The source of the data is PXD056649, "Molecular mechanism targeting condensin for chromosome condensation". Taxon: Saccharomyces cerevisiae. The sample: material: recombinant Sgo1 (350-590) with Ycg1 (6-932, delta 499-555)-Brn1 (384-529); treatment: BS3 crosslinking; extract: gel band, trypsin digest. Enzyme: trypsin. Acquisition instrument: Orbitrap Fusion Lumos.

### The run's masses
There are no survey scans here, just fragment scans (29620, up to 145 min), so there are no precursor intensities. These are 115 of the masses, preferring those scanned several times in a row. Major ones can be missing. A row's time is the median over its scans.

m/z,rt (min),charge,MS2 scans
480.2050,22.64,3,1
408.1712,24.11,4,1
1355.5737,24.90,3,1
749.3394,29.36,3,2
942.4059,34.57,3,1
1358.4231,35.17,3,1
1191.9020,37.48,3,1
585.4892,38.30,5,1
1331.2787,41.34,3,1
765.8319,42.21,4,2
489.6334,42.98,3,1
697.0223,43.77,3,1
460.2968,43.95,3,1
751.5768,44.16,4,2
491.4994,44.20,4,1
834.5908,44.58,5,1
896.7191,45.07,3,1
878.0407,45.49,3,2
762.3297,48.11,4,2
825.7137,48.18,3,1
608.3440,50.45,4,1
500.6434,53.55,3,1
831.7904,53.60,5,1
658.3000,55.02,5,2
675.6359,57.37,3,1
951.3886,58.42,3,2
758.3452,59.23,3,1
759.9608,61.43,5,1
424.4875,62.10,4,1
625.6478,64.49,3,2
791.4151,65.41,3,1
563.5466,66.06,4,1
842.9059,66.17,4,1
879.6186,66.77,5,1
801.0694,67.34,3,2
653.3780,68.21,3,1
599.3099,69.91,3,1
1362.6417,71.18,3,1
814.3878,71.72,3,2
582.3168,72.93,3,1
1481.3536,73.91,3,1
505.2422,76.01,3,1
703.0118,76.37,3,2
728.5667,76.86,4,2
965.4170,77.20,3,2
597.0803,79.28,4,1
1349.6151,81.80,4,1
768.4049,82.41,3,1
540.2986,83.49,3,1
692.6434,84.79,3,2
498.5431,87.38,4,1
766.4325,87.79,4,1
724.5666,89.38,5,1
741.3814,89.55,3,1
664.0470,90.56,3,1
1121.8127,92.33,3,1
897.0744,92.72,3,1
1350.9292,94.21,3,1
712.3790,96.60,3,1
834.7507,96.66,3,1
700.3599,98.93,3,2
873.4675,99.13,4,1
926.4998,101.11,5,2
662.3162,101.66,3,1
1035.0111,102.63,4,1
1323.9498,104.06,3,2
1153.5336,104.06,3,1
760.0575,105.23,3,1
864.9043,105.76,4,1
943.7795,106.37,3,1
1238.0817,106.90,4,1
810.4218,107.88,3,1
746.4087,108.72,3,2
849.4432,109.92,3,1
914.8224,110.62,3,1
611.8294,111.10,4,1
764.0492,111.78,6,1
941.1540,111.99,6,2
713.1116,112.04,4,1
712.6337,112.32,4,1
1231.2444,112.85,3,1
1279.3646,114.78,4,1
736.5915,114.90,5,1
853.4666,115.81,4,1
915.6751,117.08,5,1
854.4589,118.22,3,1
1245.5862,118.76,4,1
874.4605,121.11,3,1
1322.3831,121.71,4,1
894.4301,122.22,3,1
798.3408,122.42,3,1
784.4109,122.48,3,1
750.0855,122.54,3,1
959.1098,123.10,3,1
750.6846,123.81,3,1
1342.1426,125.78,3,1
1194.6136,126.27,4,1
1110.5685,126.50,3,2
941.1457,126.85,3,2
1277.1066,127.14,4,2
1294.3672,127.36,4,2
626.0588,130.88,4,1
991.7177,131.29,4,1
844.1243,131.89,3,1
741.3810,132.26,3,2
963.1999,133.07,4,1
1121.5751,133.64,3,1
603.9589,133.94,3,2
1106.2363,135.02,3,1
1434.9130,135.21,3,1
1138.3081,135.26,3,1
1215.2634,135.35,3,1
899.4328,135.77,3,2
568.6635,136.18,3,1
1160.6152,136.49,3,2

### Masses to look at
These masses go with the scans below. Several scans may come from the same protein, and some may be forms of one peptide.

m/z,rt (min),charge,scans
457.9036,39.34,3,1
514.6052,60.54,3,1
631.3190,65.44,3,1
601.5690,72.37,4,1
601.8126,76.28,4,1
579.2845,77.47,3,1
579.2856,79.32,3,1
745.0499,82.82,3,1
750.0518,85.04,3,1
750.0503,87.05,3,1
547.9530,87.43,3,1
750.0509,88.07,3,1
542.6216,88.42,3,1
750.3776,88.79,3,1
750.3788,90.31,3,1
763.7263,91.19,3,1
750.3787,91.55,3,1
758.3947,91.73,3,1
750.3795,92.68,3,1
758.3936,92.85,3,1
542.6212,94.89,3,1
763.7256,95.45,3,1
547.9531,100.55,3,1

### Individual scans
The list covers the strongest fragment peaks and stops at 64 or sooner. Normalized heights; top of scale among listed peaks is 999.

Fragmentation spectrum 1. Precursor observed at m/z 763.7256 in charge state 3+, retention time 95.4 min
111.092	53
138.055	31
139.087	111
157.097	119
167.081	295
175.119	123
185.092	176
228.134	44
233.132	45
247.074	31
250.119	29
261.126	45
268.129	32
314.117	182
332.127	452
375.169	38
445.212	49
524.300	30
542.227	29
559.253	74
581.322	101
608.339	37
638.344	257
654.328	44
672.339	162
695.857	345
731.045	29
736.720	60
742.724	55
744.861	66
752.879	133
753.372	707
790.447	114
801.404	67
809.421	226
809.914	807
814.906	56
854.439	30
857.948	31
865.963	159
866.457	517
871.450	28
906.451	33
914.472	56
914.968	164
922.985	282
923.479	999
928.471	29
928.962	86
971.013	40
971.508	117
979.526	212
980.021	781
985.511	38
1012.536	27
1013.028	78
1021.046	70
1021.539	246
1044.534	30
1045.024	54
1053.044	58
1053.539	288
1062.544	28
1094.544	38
What it could be:
1. [+42.0106]-AAM[+15.9949]LNLINDNNTRPYILER [highly likely, 85%]
2. something unlisted [less likely, 15%]
From: Condensin complex subunit 3 (YCG1, Q06680)
Fragment matches: a2 at 157.097, b2-H2O at 167.081, y1 at 175.119, b2 at 185.092, b3-CH4SO at 268.129, b3-H2O at 314.117, b3 at 332.127, M[+15.9949]LN internal at 375.169, b4 at 445.212, y8^2 at 524.300, b5-NH3 at 542.227, b5 at 559.253, y9^2 at 581.322, b6-CH4SO at 608.339, y10^2 at 638.344, b6-H2O at 654.328, b6 at 672.339, y11^2 at 695.857, y12^2 at 752.879, y6 at 790.447, y13^2 at 809.421, y14^2 at 865.963, y15-NH3^2 at 914.472, y15^2 at 922.985, y16-NH3^2 at 971.013, y16^2 at 979.526, y17-CH4SO^2 at 1021.046, y17-NH3^2 at 1044.534, y17^2 at 1053.044

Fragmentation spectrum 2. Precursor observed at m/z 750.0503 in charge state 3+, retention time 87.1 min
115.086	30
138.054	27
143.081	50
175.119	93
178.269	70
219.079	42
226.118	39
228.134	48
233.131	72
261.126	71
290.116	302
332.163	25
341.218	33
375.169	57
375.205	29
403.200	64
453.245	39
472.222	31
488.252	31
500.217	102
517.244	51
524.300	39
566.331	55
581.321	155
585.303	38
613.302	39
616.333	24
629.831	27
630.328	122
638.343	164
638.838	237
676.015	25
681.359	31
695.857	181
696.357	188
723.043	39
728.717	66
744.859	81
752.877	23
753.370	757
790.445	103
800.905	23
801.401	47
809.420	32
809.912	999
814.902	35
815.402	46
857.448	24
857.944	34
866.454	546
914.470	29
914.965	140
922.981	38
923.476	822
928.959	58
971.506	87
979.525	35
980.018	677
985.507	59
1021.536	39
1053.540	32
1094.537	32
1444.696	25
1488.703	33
Against scan 1, the neutral mass is about 41.03 Da lighter. Shared peaks include scan 1's y1, y6, y8^2, y9^2, y10^2 and y11^2.
What it could be:
1. AAM[+15.9949]LNLIN[+0.9840]DNNTRPYILER [about even, 55%]
2. AAM[+15.9949]LNLINDN[+0.9840]NTRPYILER [about even, 40%]
From: Condensin complex subunit 3 (YCG1, Q06680)
Fragment matches, taking the likeliest candidate: a2 at 115.086, b2 at 143.081, y1 at 175.119, AM[+15.9949] internal at 219.079, b3-CH4SO at 226.118, LN internal at 228.134, M[+15.9949]L-CO internal at 233.131, M[+15.9949]L internal at 261.126, b3 at 290.116, AM[+15.9949]L internal at 332.163, LNL internal at 341.218, M[+15.9949]LN internal at 375.169, a4 at 375.205, b4 at 403.200, b5-CH4SO at 453.245, M[+15.9949]LNL internal at 488.252, b5-NH3 at 500.217, b5 at 517.244, y8^2 at 524.300, b6-CH4SO at 566.331, y9^2 at 581.321, b6-NH3 at 613.302, PYILE internal at 616.333, y10-NH3^2 at 629.831, b6 at 630.328, y10^2 at 638.343, y11^2 at 695.857, y11^2+i at 696.357, prec-CH4SO^3 at 728.717, y12-NH3^2 at 744.859, y12^2 at 753.370, y6 at 790.445, y13-H2O^2 at 800.905, y13-NH3^2 at 801.401, y13^2 at 809.912, y14-H2O^2 at 857.448, y14-NH3^2 at 857.944, y14^2 at 866.454, y15-H2O^2 at 914.470, y15-NH3^2 at 914.965, y15^2 at 923.476, y16-NH3^2 at 971.506, y16^2 at 980.018, y17-CH4SO^2 at 1021.536, y17^2 at 1053.540, y12-NH3 at 1488.703

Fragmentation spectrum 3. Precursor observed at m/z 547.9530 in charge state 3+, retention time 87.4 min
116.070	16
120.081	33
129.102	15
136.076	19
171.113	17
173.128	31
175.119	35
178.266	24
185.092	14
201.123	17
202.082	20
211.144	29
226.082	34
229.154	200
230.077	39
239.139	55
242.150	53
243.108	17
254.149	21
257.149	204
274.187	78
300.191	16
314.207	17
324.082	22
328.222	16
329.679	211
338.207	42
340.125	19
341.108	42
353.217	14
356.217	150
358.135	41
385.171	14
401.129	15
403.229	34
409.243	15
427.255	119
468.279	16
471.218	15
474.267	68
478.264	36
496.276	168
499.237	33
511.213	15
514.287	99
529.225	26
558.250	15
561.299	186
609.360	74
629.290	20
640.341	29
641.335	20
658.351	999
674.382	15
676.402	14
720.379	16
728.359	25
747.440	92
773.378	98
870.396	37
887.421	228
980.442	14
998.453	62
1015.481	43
What it could be:
1. [+42.0106]-TLVASIQNDPSAEVR [more likely than not, 80%]
2. something unlisted [less likely, 20%]
From: Condensin complex subunit 3 (YCG1, Q06680), if the peptide is right
Fragment matches: a1 at 116.070, VA internal at 171.113, SI-CO internal at 173.128, y1 at 175.119, PS internal at 185.092, SI internal at 201.123, ND-CO internal at 202.082, a2 at 229.154, ND internal at 230.077, b2-H2O at 239.139, IQ internal at 242.150, QN internal at 243.108, b2 at 257.149, y2 at 274.187, a3 at 328.222, y6^2 at 329.679, b3-H2O at 338.207, b3 at 356.217, QND internal at 358.135, PSAE internal at 385.171, y3 at 403.229, b4-H2O at 409.243, b4 at 427.255, IQND internal at 471.218, y4 at 474.267, b5-H2O at 496.276, y9-H2O^2 at 499.237, b5 at 514.287, y5 at 561.299, b6-H2O at 609.360, y6-H2O at 640.341, y6 at 658.351, y7 at 773.378, y8-NH3 at 870.396, y8 at 887.421, y9-NH3 at 998.453, y9 at 1015.481

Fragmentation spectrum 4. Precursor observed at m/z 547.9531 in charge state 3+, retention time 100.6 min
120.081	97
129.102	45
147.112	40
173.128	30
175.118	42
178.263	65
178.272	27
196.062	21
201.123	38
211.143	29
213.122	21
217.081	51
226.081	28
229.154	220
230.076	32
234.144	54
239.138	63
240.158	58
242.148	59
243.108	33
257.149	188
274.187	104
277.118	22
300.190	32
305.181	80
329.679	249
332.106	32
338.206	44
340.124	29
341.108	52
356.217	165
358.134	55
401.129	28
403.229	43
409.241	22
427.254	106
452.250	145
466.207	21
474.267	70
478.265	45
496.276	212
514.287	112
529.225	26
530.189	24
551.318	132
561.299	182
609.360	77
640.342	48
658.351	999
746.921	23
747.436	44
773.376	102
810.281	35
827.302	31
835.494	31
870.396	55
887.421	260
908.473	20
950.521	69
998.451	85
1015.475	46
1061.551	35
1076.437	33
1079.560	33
What it could be:
1. [+42.0106]-TLVASIQNDPSAEVR [highly likely, 85%]
2. something unlisted [less likely, 15%]
From: Condensin complex subunit 3 (YCG1, Q06680)
Fragment matches: SI-CO internal at 173.128, y1 at 175.118, SI internal at 201.123, a2 at 229.154, ND internal at 230.076, b2-H2O at 239.138, IQ internal at 242.148, QN internal at 243.108, b2 at 257.149, y2 at 274.187, y6^2 at 329.679, b3-H2O at 338.206, b3 at 356.217, QND internal at 358.134, y3 at 403.229, b4-H2O at 409.241, b4 at 427.254, y4 at 474.267, b5-H2O at 496.276, b5 at 514.287, y5 at 561.299, b6-H2O at 609.360, y6-H2O at 640.342, y6 at 658.351, y7 at 773.376, y8-NH3 at 870.396, y8 at 887.421, y9-NH3 at 998.451, y9 at 1015.475

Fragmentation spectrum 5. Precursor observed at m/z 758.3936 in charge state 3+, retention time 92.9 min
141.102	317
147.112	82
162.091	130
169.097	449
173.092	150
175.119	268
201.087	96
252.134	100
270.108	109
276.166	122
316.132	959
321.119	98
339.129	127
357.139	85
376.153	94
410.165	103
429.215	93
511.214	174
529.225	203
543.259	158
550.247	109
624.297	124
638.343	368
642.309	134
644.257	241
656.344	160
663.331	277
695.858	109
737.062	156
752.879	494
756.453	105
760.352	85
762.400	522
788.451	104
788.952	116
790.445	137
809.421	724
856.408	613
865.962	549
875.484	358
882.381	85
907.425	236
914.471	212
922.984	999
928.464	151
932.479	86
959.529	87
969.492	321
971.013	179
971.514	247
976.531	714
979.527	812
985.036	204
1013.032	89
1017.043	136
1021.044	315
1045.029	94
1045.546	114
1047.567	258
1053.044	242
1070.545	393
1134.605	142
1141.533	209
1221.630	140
Relative to scan 1, the neutral mass is about 16.00 Da lighter. Recurring here: that scan's y10^2, y11^2, y12^2, y13^2, y14^2, y15^2, y16^2 and y17^2. Shifted by that mass: scan 1's b2 to 169.097, b3 to 316.132, b4 to 429.215, b5 to 543.259, b6 to 656.344.
What it could be:
1. [+26.0157]-AAM[+15.9949]LNLINDNNTRPYILER [highly likely, 85%]
2. something unlisted [less likely, 15%]
From: Condensin complex subunit 3 (YCG1, Q06680)
Fragment matches: a2 at 141.102, b2 at 169.097, y1 at 175.119, b3-CH4SO at 252.134, b3 at 316.132, b4 at 429.215, b5 at 543.259, y10^2 at 638.343, b6 at 656.344, y11^2 at 695.858, prec-CH4SO^3 at 737.062, y12^2 at 752.879, y6 at 790.445, y13^2 at 809.421, y14^2 at 865.962, y15-NH3^2 at 914.471, y15^2 at 922.984, y16-NH3^2 at 971.013, y16-NH3^2+i at 971.514, y16^2 at 979.527, y17-CH4SO^2 at 1021.044, y17^2 at 1053.044

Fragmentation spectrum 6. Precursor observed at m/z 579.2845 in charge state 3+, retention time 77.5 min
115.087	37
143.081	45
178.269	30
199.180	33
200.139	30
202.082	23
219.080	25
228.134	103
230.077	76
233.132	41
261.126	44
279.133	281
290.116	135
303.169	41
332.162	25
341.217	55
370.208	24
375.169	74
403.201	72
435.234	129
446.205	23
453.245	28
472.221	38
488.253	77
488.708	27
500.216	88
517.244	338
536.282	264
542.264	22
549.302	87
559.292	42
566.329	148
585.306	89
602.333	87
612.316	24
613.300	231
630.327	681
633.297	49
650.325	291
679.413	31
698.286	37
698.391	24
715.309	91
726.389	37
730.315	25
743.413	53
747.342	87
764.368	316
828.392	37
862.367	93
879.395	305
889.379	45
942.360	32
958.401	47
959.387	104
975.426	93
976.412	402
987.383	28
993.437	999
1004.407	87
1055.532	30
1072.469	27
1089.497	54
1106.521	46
What it could be:
1. AAM[+15.9949]LNLINDNNTRPY [almost certain, 99%]
From: Condensin complex subunit 3 (YCG1, Q06680)
Fragment matches: a2 at 115.087, b2 at 143.081, LN-CO internal at 200.139, ND-CO internal at 202.082, AM[+15.9949] internal at 219.080, LN internal at 228.134, ND internal at 230.077, M[+15.9949]L-CO internal at 233.132, M[+15.9949]L internal at 261.126, y2 at 279.133, b3 at 290.116, AM[+15.9949]L internal at 332.162, LNL internal at 341.217, M[+15.9949]LN internal at 375.169, b4 at 403.201, y3 at 435.234, AM[+15.9949]LN internal at 446.205, b5-CH4SO at 453.245, M[+15.9949]LNL internal at 488.253, y8-NH3^2 at 488.708, b5-NH3 at 500.216, b5 at 517.244, y4 at 536.282, b6-CH4SO at 566.329, a6 at 602.333, b6-H2O at 612.316, b6-NH3 at 613.300, b6 at 630.327, y5-NH3 at 633.297, y5 at 650.325, b7-CH4SO at 679.413, b7-NH3 at 726.389, b7 at 743.413, y6-NH3 at 747.342, y6 at 764.368, y7-NH3 at 862.367, y7 at 879.395, y8-H2O at 975.426, y8-NH3 at 976.412, y8 at 993.437, y9-NH3 at 1089.497, y9 at 1106.521

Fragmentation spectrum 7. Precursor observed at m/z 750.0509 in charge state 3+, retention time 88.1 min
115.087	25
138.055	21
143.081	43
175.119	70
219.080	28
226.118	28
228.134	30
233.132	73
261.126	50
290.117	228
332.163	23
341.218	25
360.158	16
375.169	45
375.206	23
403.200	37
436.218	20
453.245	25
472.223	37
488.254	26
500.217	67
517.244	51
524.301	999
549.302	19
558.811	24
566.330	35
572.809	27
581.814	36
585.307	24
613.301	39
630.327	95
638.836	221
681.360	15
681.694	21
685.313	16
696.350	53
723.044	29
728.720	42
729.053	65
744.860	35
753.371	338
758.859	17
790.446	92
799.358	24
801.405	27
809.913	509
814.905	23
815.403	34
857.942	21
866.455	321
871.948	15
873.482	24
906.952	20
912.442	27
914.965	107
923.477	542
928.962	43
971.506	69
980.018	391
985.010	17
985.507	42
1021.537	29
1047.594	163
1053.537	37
Against scan 1, the neutral mass is about 41.02 Da lighter. Shared peaks include scan 1's y1, y6 and y8^2.
What it could be:
1. AAM[+15.9949]LNLINDNN[+0.9840]TRPYILER [almost certain, 99%]
From: Condensin complex subunit 3 (YCG1, Q06680)
Fragment matches: a2 at 115.087, b2 at 143.081, y1 at 175.119, AM[+15.9949] internal at 219.080, b3-CH4SO at 226.118, LN internal at 228.134, M[+15.9949]L-CO internal at 233.132, M[+15.9949]L internal at 261.126, b3 at 290.117, AM[+15.9949]L internal at 332.163, LNL internal at 341.218, M[+15.9949]LN internal at 375.169, a4 at 375.206, b4 at 403.200, b5-CH4SO at 453.245, M[+15.9949]LNL internal at 488.254, b5-NH3 at 500.217, b5 at 517.244, y8^2 at 524.301, b6-CH4SO at 566.330, y9-H2O^2 at 572.809, y9^2 at 581.814, b6-NH3 at 613.301, b6 at 630.327, y10^2 at 638.836, y11^2 at 696.350, prec-CH4SO^3 at 728.720, prec-CH4SO^3+i at 729.053, y12-NH3^2 at 744.860, y12^2 at 753.371, y6 at 790.446, y13-NH3^2 at 801.405, y13^2 at 809.913, y14-NH3^2 at 857.942, y14^2 at 866.455, y15-NH3^2 at 914.965, y15^2 at 923.477, y16-NH3^2 at 971.506, y16^2 at 980.018, y17-CH4SO^2 at 1021.537, y8 at 1047.594, y17^2 at 1053.537

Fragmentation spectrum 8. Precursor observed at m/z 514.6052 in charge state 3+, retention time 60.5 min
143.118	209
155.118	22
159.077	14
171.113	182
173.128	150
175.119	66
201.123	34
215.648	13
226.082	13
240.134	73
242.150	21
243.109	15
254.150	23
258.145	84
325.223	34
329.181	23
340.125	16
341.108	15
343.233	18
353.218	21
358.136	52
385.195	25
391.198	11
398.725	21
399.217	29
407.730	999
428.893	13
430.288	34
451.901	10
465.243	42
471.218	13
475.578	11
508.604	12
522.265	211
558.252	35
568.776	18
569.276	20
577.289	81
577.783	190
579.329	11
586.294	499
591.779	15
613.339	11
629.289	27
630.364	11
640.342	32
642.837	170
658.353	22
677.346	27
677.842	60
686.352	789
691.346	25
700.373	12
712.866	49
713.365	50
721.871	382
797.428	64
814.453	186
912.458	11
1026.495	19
What it could be:
1. VASIQNDPSAEVRR [almost certain, 99%]
From: Condensin complex subunit 3 (YCG1, Q06680)
Fragment matches: a2 at 143.118, AS internal at 159.077, b2 at 171.113, SI-CO internal at 173.128, y1 at 175.119, SI internal at 201.123, y3^2 at 215.648, b3-H2O at 240.134, IQ internal at 242.150, QN internal at 243.109, b3 at 258.145, SIQ internal at 329.181, b4-H2O at 353.218, QND internal at 358.136, y7-H2O^2 at 398.725, y7-NH3^2 at 399.217, y7^2 at 407.730, y11^3 at 428.893, y3 at 430.288, y8^2 at 465.243, IQND internal at 471.218, prec-H2O^3 at 508.604, y9^2 at 522.265, y10-H2O^2 at 577.289, y10-NH3^2 at 577.783, y10^2 at 586.294, y5 at 630.364, PSAEVR internal at 640.342, y11^2 at 642.837, y12-H2O^2 at 677.346, y12-NH3^2 at 677.842, y12^2 at 686.352, y6-NH3 at 700.373, y13-H2O^2 at 712.866, y13-H2O^2+i at 713.365, y13^2 at 721.871, y7-NH3 at 797.428, y7 at 814.453, y9-NH3 at 1026.495

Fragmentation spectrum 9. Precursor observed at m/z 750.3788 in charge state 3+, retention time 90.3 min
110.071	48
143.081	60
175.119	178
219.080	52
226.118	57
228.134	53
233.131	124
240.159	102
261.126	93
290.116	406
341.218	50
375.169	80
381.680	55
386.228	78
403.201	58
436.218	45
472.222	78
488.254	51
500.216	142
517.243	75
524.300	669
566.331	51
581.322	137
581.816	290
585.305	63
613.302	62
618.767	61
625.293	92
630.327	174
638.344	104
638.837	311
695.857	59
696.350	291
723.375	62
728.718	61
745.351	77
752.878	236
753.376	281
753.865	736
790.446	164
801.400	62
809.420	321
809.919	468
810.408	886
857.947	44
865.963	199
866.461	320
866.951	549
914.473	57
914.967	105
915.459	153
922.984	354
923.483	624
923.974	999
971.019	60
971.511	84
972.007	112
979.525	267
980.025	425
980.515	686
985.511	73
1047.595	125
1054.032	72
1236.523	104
Compared with scan 7, this peptide measures about 0.98 Da heavier. Recurring here: scan 7's b6, y1, y6, y8, y8^2, y9^2, y10^2 and y11^2. Shifted by that mass, divided by the ion's charge: scan 7's y12^2 to 753.865, y13^2 to 810.408, y14^2 to 866.951, y15^2 to 923.974, y16^2 to 980.515.
What it could be:
1. AAM[+15.9949]LNLIN[+0.9840]DNN[+0.9840]TRPYILER [highly likely, 95%]
From: Condensin complex subunit 3 (YCG1, Q06680)
Fragment matches: b2 at 143.081, y1 at 175.119, AM[+15.9949] internal at 219.080, b3-CH4SO at 226.118, LN internal at 228.134, M[+15.9949]L-CO internal at 233.131, M[+15.9949]L internal at 261.126, b3 at 290.116, LNL internal at 341.218, M[+15.9949]LN internal at 375.169, b4 at 403.201, M[+15.9949]LNL internal at 488.254, b5-NH3 at 500.216, b5 at 517.243, y8^2 at 524.300, b6-CH4SO at 566.331, y9^2 at 581.816, b6-NH3 at 613.302, b6 at 630.327, y10^2 at 638.837, y11^2 at 696.350, y12-NH3^2 at 745.351, y12^2 at 753.865, y6 at 790.446, y13-H2O^2 at 801.400, y13^2 at 810.408, y14-H2O^2 at 857.947, y14^2 at 866.951, y15-H2O^2 at 914.967, y15-NH3^2 at 915.459, y15^2 at 923.974, y16-H2O^2 at 971.511, y16-NH3^2 at 972.007, y16^2 at 980.515, y8 at 1047.595, y17^2 at 1054.032

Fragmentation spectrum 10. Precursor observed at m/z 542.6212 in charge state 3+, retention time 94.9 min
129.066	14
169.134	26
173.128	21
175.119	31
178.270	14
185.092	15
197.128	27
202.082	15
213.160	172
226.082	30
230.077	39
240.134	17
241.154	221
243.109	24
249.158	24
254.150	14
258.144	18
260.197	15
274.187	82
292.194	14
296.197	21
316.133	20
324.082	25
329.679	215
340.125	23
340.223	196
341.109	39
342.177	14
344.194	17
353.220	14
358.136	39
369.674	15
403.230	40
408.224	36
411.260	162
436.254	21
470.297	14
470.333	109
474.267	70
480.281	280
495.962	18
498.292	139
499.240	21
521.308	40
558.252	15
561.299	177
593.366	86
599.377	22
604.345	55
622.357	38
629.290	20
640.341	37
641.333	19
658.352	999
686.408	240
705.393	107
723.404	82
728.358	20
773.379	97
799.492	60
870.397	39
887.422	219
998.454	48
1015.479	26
Compared with scan 4, the neutral mass is about 16.00 Da lighter. Shared peaks include that scan's y3, y4, y5, y6, y6^2, y7, y8 and y9. Shifted by that mass: that scan's b2 to 241.154, b3 to 340.223, b4 to 411.260, b5 to 498.292.
What it could be:
1. [+26.0157]-TLVASIQNDPSAEVR [highly likely, 85%]
2. something unlisted [less likely, 15%]
From: Condensin complex subunit 3 (YCG1, Q06680)
Fragment matches: y1 at 175.119, PS internal at 185.092, ND-CO internal at 202.082, a2 at 213.160, ND internal at 230.077, VAS-H2O internal at 240.134, b2 at 241.154, QN internal at 243.109, VAS internal at 258.144, y2 at 274.187, y6^2 at 329.679, b3 at 340.223, QND internal at 358.136, y3 at 403.230, b4 at 411.260, a5 at 470.297, y4 at 474.267, b5-H2O at 480.281, b5 at 498.292, y9-H2O^2 at 499.240, y5 at 561.299, b6-H2O at 593.366, y6-H2O at 640.341, y6 at 658.352, y7 at 773.379, y8-NH3 at 870.397, y8 at 887.422, y9-NH3 at 998.454, y9 at 1015.479

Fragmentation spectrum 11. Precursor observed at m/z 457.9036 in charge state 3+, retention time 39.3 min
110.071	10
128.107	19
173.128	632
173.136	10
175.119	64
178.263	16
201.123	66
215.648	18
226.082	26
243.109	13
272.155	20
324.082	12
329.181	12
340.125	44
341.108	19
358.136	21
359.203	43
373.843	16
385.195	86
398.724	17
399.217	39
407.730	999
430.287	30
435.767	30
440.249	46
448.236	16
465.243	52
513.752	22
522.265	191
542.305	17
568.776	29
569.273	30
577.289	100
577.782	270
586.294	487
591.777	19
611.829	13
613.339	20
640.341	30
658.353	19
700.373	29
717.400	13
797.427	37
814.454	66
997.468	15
Relative to scan 8, the neutral mass is about 170.10 Da lighter. Recurring here: scan 8's y1, y3, y3^2, y7, y7^2, y8^2, y9^2 and y10^2.
What it could be:
1. SIQNDPSAEVRR [almost certain, 99%]
From: Condensin complex subunit 3 (YCG1, Q06680)
Fragment matches: a2 at 173.128, y1 at 175.119, b2 at 201.123, y3^2 at 215.648, QN internal at 243.109, b3 at 329.181, QND internal at 358.136, y6^2 at 359.203, y7-H2O^2 at 398.724, y7-NH3^2 at 399.217, y7^2 at 407.730, y3 at 430.287, y8^2 at 465.243, y9-NH3^2 at 513.752, y9^2 at 522.265, y4-NH3 at 542.305, y10-H2O^2 at 577.289, y10-NH3^2 at 577.782, y10^2 at 586.294, y5-NH3 at 613.339, PSAEVR internal at 640.341, y6-NH3 at 700.373, y6 at 717.400, y7-NH3 at 797.427, y7 at 814.454

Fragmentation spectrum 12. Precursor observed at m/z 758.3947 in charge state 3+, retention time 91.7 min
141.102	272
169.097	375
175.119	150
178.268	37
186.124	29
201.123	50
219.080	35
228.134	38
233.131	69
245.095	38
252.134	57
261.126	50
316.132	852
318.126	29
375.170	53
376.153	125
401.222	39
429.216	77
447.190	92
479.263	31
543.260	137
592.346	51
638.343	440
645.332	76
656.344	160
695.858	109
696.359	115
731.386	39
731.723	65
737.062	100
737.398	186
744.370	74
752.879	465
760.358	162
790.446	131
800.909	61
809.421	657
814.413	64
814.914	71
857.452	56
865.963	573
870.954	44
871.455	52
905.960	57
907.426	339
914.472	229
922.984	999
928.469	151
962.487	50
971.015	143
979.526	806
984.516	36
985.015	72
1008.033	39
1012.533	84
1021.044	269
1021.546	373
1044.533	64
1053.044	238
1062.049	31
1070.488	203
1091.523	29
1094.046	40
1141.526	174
Same precursor as scan 5. Recurring here: scan 5's y10^2, y11^2, y12^2, y13^2, y14^2, y15^2, y16^2 and y17^2.
What it could be:
1. [+26.0157]-AAM[+15.9949]LNLINDNNTRPYILER [highly likely, 85%]
2. something unlisted [less likely, 15%]
From: Condensin complex subunit 3 (YCG1, Q06680)
Fragment matches: a2 at 141.102, b2 at 169.097, y1 at 175.119, AM[+15.9949] internal at 219.080, LN internal at 228.134, M[+15.9949]L-CO internal at 233.131, b3-CH4SO at 252.134, M[+15.9949]L internal at 261.126, b3 at 316.132, M[+15.9949]LN internal at 375.170, a4 at 401.222, b4 at 429.216, b5-CH4SO at 479.263, b5 at 543.260, b6-CH4SO at 592.346, y10^2 at 638.343, b6 at 656.344, y11^2 at 695.858, y11^2+i at 696.359, prec-CH4SO^3 at 737.062, prec-CH4SO^3+i at 737.398, y12-NH3^2 at 744.370, y12^2 at 752.879, y6 at 790.446, y13-NH3^2 at 800.909, y13^2 at 809.421, y14-NH3^2 at 857.452, y14^2 at 865.963, y15-NH3^2 at 914.472, y15^2 at 922.984, y16-NH3^2 at 971.015, y16^2 at 979.526, y17-CH4SO^2 at 1021.044, y17-CH4SO^2+i at 1021.546, y17-NH3^2 at 1044.533, y17^2 at 1053.044

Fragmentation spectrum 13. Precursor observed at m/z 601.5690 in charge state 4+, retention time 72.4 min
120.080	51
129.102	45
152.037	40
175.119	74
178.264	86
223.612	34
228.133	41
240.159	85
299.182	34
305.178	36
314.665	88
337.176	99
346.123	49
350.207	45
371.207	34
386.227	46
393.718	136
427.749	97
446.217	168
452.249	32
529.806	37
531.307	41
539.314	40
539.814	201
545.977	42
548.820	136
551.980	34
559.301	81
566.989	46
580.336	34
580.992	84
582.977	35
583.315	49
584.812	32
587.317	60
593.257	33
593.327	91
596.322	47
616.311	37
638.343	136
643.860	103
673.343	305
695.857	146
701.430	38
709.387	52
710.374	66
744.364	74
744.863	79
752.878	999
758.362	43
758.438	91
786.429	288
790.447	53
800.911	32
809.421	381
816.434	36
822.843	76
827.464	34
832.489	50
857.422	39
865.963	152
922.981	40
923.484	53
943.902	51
Relative to scan 1, this peptide measures about 114.09 Da heavier. Recurring here: scan 1's y1, y6, y10^2, y11^2, y12^2, y13^2, y14^2 and y15^2. Moved by the same mass: scan 1's b2 to 299.182 (b3 here), b3 to 446.217 (b4 here), b4 to 559.301 (b5 here), b5 to 673.343 (b6 here), b6 to 786.429 (b7 here).
What it could be:
1. RAAM[+15.9949]LNLINDNNTRPYILER [almost certain, 99%]
From: Condensin complex subunit 3 (YCG1, Q06680)
Fragment matches: y1 at 175.119, b4^2 at 223.612, LN internal at 228.133, b3 at 299.182, b6^2 at 337.176, b7^2 at 393.718, b4 at 446.217, a5 at 531.307, b5 at 559.301, y10^2 at 638.343, b6 at 673.343, y11^2 at 695.857, y12-NH3^2 at 744.364, y12-NH3^2+i at 744.863, y12^2 at 752.878, a7 at 758.438, b7 at 786.429, y6 at 790.447, y13-NH3^2 at 800.911, y13^2 at 809.421, y14^2 at 865.963, y15^2 at 922.981, y15^2+i at 923.484

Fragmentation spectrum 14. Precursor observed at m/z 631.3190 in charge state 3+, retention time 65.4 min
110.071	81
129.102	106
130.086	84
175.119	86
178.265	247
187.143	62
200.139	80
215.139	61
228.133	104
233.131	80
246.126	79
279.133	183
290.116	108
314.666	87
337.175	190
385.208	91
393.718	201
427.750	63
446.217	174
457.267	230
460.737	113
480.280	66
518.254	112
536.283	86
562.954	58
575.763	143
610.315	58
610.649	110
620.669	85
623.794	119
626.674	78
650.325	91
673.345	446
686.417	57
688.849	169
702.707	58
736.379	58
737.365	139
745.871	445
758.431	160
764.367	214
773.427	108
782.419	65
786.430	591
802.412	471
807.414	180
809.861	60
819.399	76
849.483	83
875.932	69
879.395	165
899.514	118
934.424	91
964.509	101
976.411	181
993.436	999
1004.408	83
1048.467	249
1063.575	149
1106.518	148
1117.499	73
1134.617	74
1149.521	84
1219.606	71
Against scan 6, this peptide measures about 156.10 Da heavier. The peaks in common include scan 6's y2, y4, y5, y6, y7, y8 and y9. Shifted by that mass: that scan's b3 to 446.217 (b4 here), b5 to 673.345 (b6 here), b6 to 786.430 (b7 here), b7 to 899.514 (b8 here).
What it could be:
1. RAAM[+15.9949]LNLINDNNTRPY [almost certain, 99%]
From: Condensin complex subunit 3 (YCG1, Q06680)
Fragment matches: LN-CO internal at 200.139, LN internal at 228.133, y2 at 279.133, AAM[+15.9949] internal at 290.116, b6^2 at 337.175, b7-NH3^2 at 385.208, b7^2 at 393.718, b4 at 446.217, y4 at 536.283, y5 at 650.325, b6 at 673.345, a7 at 758.431, y6 at 764.367, b7 at 786.430, b14^2 at 807.414, y7 at 879.395, b8 at 899.514, y8-NH3 at 976.411, y8 at 993.436, y9 at 1106.518, y10 at 1219.606

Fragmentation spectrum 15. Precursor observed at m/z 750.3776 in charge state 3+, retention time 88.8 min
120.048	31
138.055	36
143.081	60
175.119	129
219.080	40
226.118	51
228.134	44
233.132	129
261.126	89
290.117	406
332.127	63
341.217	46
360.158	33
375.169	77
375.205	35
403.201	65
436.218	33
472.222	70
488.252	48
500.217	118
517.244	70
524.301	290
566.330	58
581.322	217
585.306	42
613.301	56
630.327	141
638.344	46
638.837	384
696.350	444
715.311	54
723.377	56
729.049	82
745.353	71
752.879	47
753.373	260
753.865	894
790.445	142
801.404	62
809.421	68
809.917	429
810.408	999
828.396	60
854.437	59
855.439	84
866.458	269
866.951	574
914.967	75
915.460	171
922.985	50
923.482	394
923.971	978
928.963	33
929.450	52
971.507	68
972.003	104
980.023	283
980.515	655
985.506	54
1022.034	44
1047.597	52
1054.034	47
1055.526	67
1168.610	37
The same precursor as scan 9, but 2 min earlier. A modification may sit on another residue here, which would move the fragments between the two sites. Recurring here: that scan's y10^2, y11^2, y12^2, y13^2, y14^2, y15^2, y16^2 and y17^2.
What it could be:
1. AAM[+15.9949]LNLIN[+0.9840]DN[+0.9840]NTRPYILER [more likely than not, 80%]
2. AAM[+15.9949]LNLIN[+0.9840]DNN[+0.9840]TRPYILER [less likely, 15%]
From: Condensin complex subunit 3 (YCG1, Q06680)
Fragment matches, taking the likeliest candidate: b2 at 143.081, y1 at 175.119, AM[+15.9949] internal at 219.080, b3-CH4SO at 226.118, LN internal at 228.134, M[+15.9949]L-CO internal at 233.132, M[+15.9949]L internal at 261.126, b3 at 290.117, LNL internal at 341.217, M[+15.9949]LN internal at 375.169, a4 at 375.205, b4 at 403.201, M[+15.9949]LNL internal at 488.252, b5-NH3 at 500.217, b5 at 517.244, y8^2 at 524.301, b6-CH4SO at 566.330, y9^2 at 581.322, b6-NH3 at 613.301, b6 at 630.327, y10^2 at 638.837, y11^2 at 696.350, prec-CH4SO^3 at 729.049, y12-NH3^2 at 745.353, y12^2 at 753.865, y6 at 790.445, y13-H2O^2 at 801.404, y13^2 at 810.408, y14^2 at 866.951, y15-H2O^2 at 914.967, y15-NH3^2 at 915.460, y15^2 at 923.971, y16-H2O^2 at 971.507, y16-NH3^2 at 972.003, y16^2 at 980.515, y17-CH4SO^2 at 1022.034, y8 at 1047.597, y17^2 at 1054.034

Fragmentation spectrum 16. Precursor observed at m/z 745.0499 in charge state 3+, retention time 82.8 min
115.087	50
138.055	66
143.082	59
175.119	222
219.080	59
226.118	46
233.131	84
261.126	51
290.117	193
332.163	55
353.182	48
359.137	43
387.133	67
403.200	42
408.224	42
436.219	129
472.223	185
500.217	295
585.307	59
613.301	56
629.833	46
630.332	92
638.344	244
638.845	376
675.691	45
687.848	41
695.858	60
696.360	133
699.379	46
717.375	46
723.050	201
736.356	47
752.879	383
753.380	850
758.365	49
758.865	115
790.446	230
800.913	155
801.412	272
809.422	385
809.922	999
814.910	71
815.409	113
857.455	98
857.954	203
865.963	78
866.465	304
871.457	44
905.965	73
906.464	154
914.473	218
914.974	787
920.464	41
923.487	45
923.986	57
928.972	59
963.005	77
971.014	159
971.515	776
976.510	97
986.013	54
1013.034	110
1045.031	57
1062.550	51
What it could be:
1. AAMLNLINDNN[+0.9840]TRPYILER at M+1 [about even, 50%]
2. AAMLN[+0.9840]LINDN[+0.9840]NTRPYILER [less likely, 20%]
3. AAMLN[+0.9840]LINDNN[+0.9840]TRPYILER [less likely, 15%]
4. something unlisted [less likely, 15%]
From: Condensin complex subunit 3 (YCG1, Q06680)
Fragment matches, taking the likeliest candidate: a2 at 115.087, b2 at 143.082, y1 at 175.119, PY-CO internal at 233.131, PY internal at 261.126, y10-H2O^2 at 629.833, y10-NH3^2 at 630.332, y10^2 at 638.845, y11-NH3^2 at 687.848, y11^2 at 696.360, y12^2 at 753.380, y6 at 790.446, y13-H2O^2 at 800.913, y13-NH3^2 at 801.412, y13^2 at 809.922, y14-H2O^2 at 857.455, y14-NH3^2 at 857.954, y14^2 at 866.465, y15-H2O^2 at 914.473, y15-NH3^2 at 914.974, y15^2 at 923.487, y15^2+i at 923.986, y16-H2O^2 at 971.014, y16-NH3^2 at 971.515

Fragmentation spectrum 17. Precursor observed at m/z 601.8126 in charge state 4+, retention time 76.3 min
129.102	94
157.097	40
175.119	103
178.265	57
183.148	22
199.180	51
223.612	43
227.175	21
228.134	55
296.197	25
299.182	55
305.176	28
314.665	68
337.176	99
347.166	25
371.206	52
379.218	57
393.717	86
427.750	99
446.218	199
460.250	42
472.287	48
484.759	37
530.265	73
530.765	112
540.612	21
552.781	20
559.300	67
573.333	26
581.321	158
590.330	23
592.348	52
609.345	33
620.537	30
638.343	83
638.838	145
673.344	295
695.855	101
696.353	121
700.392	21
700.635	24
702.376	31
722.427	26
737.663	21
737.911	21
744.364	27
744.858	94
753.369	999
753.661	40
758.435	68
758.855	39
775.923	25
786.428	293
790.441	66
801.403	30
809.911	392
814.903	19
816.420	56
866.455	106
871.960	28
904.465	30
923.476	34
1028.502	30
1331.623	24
Against scan 13, the neutral mass is about 0.97 Da heavier. Shared peaks include that scan's b4^2, b5, b6, b6^2, b7, b7^2, y1 and y6. Moved by the same mass, divided by the ion's charge: that scan's y10^2 to 638.838, y11^2 to 696.353, y12^2 to 753.369, y13^2 to 809.911, y14^2 to 866.455.
What it could be:
1. RAAM[+15.9949]LNLINDN[+0.9840]NTRPYILER [about even, 60%]
2. RAAM[+15.9949]LNLIN[+0.9840]DNNTRPYILER [less likely, 35%]
From: Condensin complex subunit 3 (YCG1, Q06680)
Fragment matches, taking the likeliest candidate: y1 at 175.119, LI-CO internal at 199.180, b4^2 at 223.612, LI internal at 227.175, LN internal at 228.134, b3 at 299.182, b6^2 at 337.176, b7^2 at 393.717, b4 at 446.218, b5 at 559.300, y9^2 at 581.321, b6-CH4SO at 609.345, y10^2 at 638.838, b6 at 673.344, y11^2 at 696.353, b7-CH4SO at 722.427, y12-H2O^2 at 744.364, y12-NH3^2 at 744.858, y12^2 at 753.369, a7 at 758.435, b7 at 786.428, y6 at 790.441, y13-NH3^2 at 801.403, y13^2 at 809.911, y14^2 at 866.455, y15^2 at 923.476

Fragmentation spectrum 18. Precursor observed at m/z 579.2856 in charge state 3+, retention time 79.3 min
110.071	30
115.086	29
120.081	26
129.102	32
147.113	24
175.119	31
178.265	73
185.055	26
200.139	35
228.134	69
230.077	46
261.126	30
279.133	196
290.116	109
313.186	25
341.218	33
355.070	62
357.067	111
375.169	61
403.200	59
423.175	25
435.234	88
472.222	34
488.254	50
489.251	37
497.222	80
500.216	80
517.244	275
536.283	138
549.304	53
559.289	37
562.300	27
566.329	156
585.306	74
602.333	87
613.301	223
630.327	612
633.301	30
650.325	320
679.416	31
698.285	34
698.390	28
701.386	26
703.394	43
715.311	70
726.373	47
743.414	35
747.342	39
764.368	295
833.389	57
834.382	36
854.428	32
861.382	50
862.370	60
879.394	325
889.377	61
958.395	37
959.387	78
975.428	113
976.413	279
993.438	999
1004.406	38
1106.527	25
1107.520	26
The same precursor as scan 6, but 2 min later. The peaks in common include scan 6's y2, y3, y4, y5, y6, y7, y8 and y9.
What it could be:
1. AAM[+15.9949]LNLINDNNTRPY [almost certain, 99%]
From: Condensin complex subunit 3 (YCG1, Q06680)
Fragment matches: a2 at 115.086, LN-CO internal at 200.139, LN internal at 228.134, ND internal at 230.077, M[+15.9949]L internal at 261.126, y2 at 279.133, b3 at 290.116, LNL internal at 341.218, M[+15.9949]LN internal at 375.169, b4 at 403.200, y3 at 435.234, M[+15.9949]LNL internal at 488.254, a5 at 489.251, y8^2 at 497.222, b5-NH3 at 500.216, b5 at 517.244, y4 at 536.283, b6-CH4SO at 566.329, a6 at 602.333, b6-NH3 at 613.301, b6 at 630.327, y5-NH3 at 633.301, y5 at 650.325, b7-CH4SO at 679.416, b7 at 743.414, y6-NH3 at 747.342, y6 at 764.368, y7-H2O at 861.382, y7-NH3 at 862.370, y7 at 879.394, y8-H2O at 975.428, y8-NH3 at 976.413, y8 at 993.438, y9 at 1106.527, y9+i at 1107.520

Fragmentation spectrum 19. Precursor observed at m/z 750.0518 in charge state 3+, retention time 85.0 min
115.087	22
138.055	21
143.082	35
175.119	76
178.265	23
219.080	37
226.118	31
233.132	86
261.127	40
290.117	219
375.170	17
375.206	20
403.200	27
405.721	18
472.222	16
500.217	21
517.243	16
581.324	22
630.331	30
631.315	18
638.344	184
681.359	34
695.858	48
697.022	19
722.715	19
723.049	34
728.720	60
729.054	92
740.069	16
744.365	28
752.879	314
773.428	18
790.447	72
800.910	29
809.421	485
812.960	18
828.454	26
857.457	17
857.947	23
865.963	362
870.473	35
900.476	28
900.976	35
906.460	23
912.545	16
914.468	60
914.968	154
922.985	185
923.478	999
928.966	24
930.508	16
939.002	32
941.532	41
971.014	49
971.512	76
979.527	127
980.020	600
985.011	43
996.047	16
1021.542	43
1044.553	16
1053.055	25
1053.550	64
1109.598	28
Same precursor as scan 7, but 3 min earlier. A modification may sit on another residue here, which would move the fragments between the two sites. Shared peaks include scan 7's b2, b3, b4, y1, y6, y15^2 and y16^2.
What it could be:
1. AAM[+15.9949]LN[+0.9840]LINDNNTRPYILER [more likely than not, 80%]
2. AAM[+15.9949]LNLINDNNTRPYILER at M+1 [less likely, 20%]
From: Condensin complex subunit 3 (YCG1, Q06680)
Fragment matches, taking the likeliest candidate: a2 at 115.087, b2 at 143.082, y1 at 175.119, AM[+15.9949] internal at 219.080, b3-CH4SO at 226.118, M[+15.9949]L-CO internal at 233.132, M[+15.9949]L internal at 261.127, b3 at 290.117, a4 at 375.206, b4 at 403.200, b5-H2O at 500.217, y9^2 at 581.324, b6 at 631.315, y10^2 at 638.344, y11^2 at 695.858, prec-CH4SO^3 at 728.720, prec-CH4SO^3+i at 729.054, y12^2 at 752.879, y6 at 790.447, y13-NH3^2 at 800.910, y13^2 at 809.421, y14-NH3^2 at 857.457, y14^2 at 865.963, y15-H2O^2 at 914.468, y15-NH3^2 at 914.968, y15^2 at 923.478, y16-H2O^2 at 971.014, y16-NH3^2 at 971.512, y16^2 at 980.020

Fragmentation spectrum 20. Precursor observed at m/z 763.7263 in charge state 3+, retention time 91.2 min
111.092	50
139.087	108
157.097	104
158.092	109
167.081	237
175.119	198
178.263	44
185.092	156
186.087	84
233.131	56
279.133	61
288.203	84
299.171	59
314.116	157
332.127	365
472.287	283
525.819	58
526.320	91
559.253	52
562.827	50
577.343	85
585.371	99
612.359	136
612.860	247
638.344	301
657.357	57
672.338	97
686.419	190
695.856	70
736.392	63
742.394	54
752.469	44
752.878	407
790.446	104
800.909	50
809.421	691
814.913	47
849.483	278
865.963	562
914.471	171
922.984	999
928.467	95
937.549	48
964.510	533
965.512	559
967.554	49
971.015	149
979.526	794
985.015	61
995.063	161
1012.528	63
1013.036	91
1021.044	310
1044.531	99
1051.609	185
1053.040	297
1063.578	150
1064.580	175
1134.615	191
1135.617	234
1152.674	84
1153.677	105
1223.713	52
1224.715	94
Same precursor as scan 1, but 4 min earlier. Shared peaks include that scan's y10^2, y11^2, y12^2, y13^2, y14^2, y15^2, y16^2 and y17^2.
What it could be:
1. [+42.0106]-AAM[+15.9949]LNLINDNNTRPYILER [more likely than not, 75%]
2. something unlisted [less likely, 25%]
From: Condensin complex subunit 3 (YCG1, Q06680), if the peptide is right
Fragment matches: a2 at 157.097, y1-NH3 at 158.092, b2-H2O at 167.081, y1 at 175.119, b2 at 185.092, b3-H2O at 314.116, b3 at 332.127, b5 at 559.253, y10^2 at 638.344, b6 at 672.338, y11^2 at 695.856, prec-CH4SO^3 at 742.394, y12^2 at 752.878, y6 at 790.446, y13-NH3^2 at 800.909, y13^2 at 809.421, y14^2 at 865.963, y15-NH3^2 at 914.471, y15^2 at 922.984, y16-NH3^2 at 971.015, y16^2 at 979.526, y17-CH4SO^2 at 1021.044, y17-NH3^2 at 1044.531, y17^2 at 1053.040

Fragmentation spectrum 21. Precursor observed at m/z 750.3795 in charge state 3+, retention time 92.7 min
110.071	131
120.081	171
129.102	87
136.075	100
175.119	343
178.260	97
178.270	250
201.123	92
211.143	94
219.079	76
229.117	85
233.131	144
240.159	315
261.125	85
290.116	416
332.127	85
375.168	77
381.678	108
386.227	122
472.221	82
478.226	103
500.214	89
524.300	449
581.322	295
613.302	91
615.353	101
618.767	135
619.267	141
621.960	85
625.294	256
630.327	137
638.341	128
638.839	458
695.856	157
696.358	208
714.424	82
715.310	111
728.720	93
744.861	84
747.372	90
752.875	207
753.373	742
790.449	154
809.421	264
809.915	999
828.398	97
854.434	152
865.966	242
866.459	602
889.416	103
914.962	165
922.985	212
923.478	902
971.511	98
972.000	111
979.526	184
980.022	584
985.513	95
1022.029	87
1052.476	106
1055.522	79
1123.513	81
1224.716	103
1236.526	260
What it could be:
1. AAM[+15.9949]LNLINDN[+0.9840]NTRPYILER at M+1 [highly likely, 90%]
From: Condensin complex subunit 3 (YCG1, Q06680)
Fragment matches: Imm-Y at 136.075, y1 at 175.119, AM[+15.9949] internal at 219.079, M[+15.9949]L-CO internal at 233.131, M[+15.9949]L internal at 261.125, b3 at 290.116, M[+15.9949]LN internal at 375.168, b5-NH3 at 500.214, y8^2 at 524.300, y9^2 at 581.322, b6-NH3 at 613.302, b6 at 630.327, y10^2 at 638.839, y11^2 at 696.358, prec-CH4SO^3 at 728.720, y12-NH3^2 at 744.861, y12^2 at 753.373, y6 at 790.449, y13^2 at 809.915, y14^2 at 866.459, y15-NH3^2 at 914.962, y15^2 at 923.478, y16-NH3^2 at 971.511, y16^2 at 980.022

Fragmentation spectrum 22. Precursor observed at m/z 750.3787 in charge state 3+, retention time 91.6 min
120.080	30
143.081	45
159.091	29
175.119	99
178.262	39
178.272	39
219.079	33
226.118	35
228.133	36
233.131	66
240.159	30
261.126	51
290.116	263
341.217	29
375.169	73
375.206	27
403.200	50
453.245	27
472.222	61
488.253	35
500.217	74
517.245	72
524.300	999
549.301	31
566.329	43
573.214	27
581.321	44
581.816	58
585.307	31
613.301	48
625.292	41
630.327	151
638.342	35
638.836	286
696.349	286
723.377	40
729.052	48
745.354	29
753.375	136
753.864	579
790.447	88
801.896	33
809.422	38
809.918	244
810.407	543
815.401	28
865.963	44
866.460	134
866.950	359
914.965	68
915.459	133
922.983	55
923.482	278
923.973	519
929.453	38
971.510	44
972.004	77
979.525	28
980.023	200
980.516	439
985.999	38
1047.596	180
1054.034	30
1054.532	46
The same precursor as scan 9. Shared peaks include that scan's y10^2, y11^2, y12^2, y13^2, y14^2, y15^2, y16^2 and y17^2.
What it could be:
1. AAM[+15.9949]LNLIN[+0.9840]DNN[+0.9840]TRPYILER [highly likely, 95%]
From: Condensin complex subunit 3 (YCG1, Q06680)
Fragment matches: b2 at 143.081, y1 at 175.119, AM[+15.9949] internal at 219.079, b3-CH4SO at 226.118, LN internal at 228.133, M[+15.9949]L-CO internal at 233.131, M[+15.9949]L internal at 261.126, b3 at 290.116, LNL internal at 341.217, M[+15.9949]LN internal at 375.169, a4 at 375.206, b4 at 403.200, b5-CH4SO at 453.245, M[+15.9949]LNL internal at 488.253, b5-NH3 at 500.217, b5 at 517.245, y8^2 at 524.300, b6-CH4SO at 566.329, y9^2 at 581.816, b6-NH3 at 613.301, b6 at 630.327, y10^2 at 638.836, y11^2 at 696.349, prec-CH4SO^3 at 729.052, y12-NH3^2 at 745.354, y12^2 at 753.864, y6 at 790.447, y13-NH3^2 at 801.896, y13^2 at 810.407, y14^2 at 866.950, y15-H2O^2 at 914.965, y15-NH3^2 at 915.459, y15^2 at 923.973, y16-H2O^2 at 971.510, y16-NH3^2 at 972.004, y16^2 at 980.516, y8 at 1047.596, y17^2 at 1054.034, y17^2+i at 1054.532

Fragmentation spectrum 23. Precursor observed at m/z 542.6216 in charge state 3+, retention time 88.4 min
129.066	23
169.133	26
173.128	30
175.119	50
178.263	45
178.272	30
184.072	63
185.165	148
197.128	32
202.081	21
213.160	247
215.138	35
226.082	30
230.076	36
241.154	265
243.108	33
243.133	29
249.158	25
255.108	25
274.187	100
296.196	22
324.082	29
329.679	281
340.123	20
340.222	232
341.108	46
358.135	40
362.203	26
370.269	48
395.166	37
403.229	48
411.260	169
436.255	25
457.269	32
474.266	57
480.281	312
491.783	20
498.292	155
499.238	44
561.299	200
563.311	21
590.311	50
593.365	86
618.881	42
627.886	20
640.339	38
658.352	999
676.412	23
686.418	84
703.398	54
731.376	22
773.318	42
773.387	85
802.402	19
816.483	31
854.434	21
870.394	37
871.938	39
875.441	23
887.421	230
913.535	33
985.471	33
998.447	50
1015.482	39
The same precursor as scan 10, but 6 min earlier. Recurring here: that scan's y2, y3, y4, y5, y6, y6^2, y8 and y9.
What it could be:
1. [+26.0157]-TLVASIQNDPSAEVR [highly likely, 85%]
2. something unlisted [less likely, 15%]
From: Condensin complex subunit 3 (YCG1, Q06680)
Fragment matches: y1 at 175.119, ND-CO internal at 202.081, a2 at 213.160, ND internal at 230.076, b2 at 241.154, QN internal at 243.108, y2 at 274.187, y6^2 at 329.679, b3 at 340.222, QND internal at 358.135, y3 at 403.229, b4 at 411.260, y4 at 474.266, b5-H2O at 480.281, b5 at 498.292, y9-H2O^2 at 499.238, y5 at 561.299, b6-H2O at 593.365, y6-H2O at 640.339, y6 at 658.352, y8-NH3 at 870.394, y8 at 887.421, y9-NH3 at 998.447, y9 at 1015.482

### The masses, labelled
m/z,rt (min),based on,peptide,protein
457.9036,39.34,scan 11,SIQNDPSAEVRR,YCG1
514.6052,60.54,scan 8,VASIQNDPSAEVRR,YCG1
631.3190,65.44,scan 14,RAAM[+15.9949]LNLINDNNTRPY,YCG1
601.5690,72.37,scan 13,RAAM[+15.9949]LNLINDNNTRPYILER,YCG1
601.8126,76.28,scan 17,RAAM[+15.9949]LNLINDN[+0.9840]NTRPYILER (site uncertain),YCG1
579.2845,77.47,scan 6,AAM[+15.9949]LNLINDNNTRPY,YCG1
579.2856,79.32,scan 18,AAM[+15.9949]LNLINDNNTRPY,YCG1
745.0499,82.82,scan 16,AAMLNLINDNN[+0.9840]TRPYILER at M+1 (modification uncertain),YCG1
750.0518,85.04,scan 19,AAM[+15.9949]LN[+0.9840]LINDNNTRPYILER (uncertain),YCG1
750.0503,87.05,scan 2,AAM[+15.9949]LNLIN[+0.9840]DNNTRPYILER (site uncertain),YCG1
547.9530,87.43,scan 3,[+42.0106]-TLVASIQNDPSAEVR (uncertain),"YCG1, if the peptide is right"
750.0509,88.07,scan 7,AAM[+15.9949]LNLINDNN[+0.9840]TRPYILER,YCG1
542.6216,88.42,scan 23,[+26.0157]-TLVASIQNDPSAEVR,YCG1
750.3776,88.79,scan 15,AAM[+15.9949]LNLIN[+0.9840]DN[+0.9840]NTRPYILER (site uncertain),YCG1
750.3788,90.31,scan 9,AAM[+15.9949]LNLIN[+0.9840]DNN[+0.9840]TRPYILER,YCG1
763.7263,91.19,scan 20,[+42.0106]-AAM[+15.9949]LNLINDNNTRPYILER (uncertain),"YCG1, if the peptide is right"
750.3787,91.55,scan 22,AAM[+15.9949]LNLIN[+0.9840]DNN[+0.9840]TRPYILER,YCG1
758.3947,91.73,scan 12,[+26.0157]-AAM[+15.9949]LNLINDNNTRPYILER,YCG1
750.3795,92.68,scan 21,AAM[+15.9949]LNLINDN[+0.9840]NTRPYILER at M+1,YCG1
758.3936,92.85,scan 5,[+26.0157]-AAM[+15.9949]LNLINDNNTRPYILER,YCG1
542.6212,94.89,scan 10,[+26.0157]-TLVASIQNDPSAEVR,YCG1
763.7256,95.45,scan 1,[+42.0106]-AAM[+15.9949]LNLINDNNTRPYILER,YCG1
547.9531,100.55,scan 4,[+42.0106]-TLVASIQNDPSAEVR,YCG1

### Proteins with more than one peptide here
- Scans 1, 2, 4, 5, 6, 7, 8, 9, 10, 11, 12, 13, 14, 15, 16, 17, 18, 19, 21, 22 and 23: 7 peptides of Condensin complex subunit 3 (YCG1, Q06680). These scans cover residues 209-243 of its 1035 residues. Scans 3 and 20 may belong here too.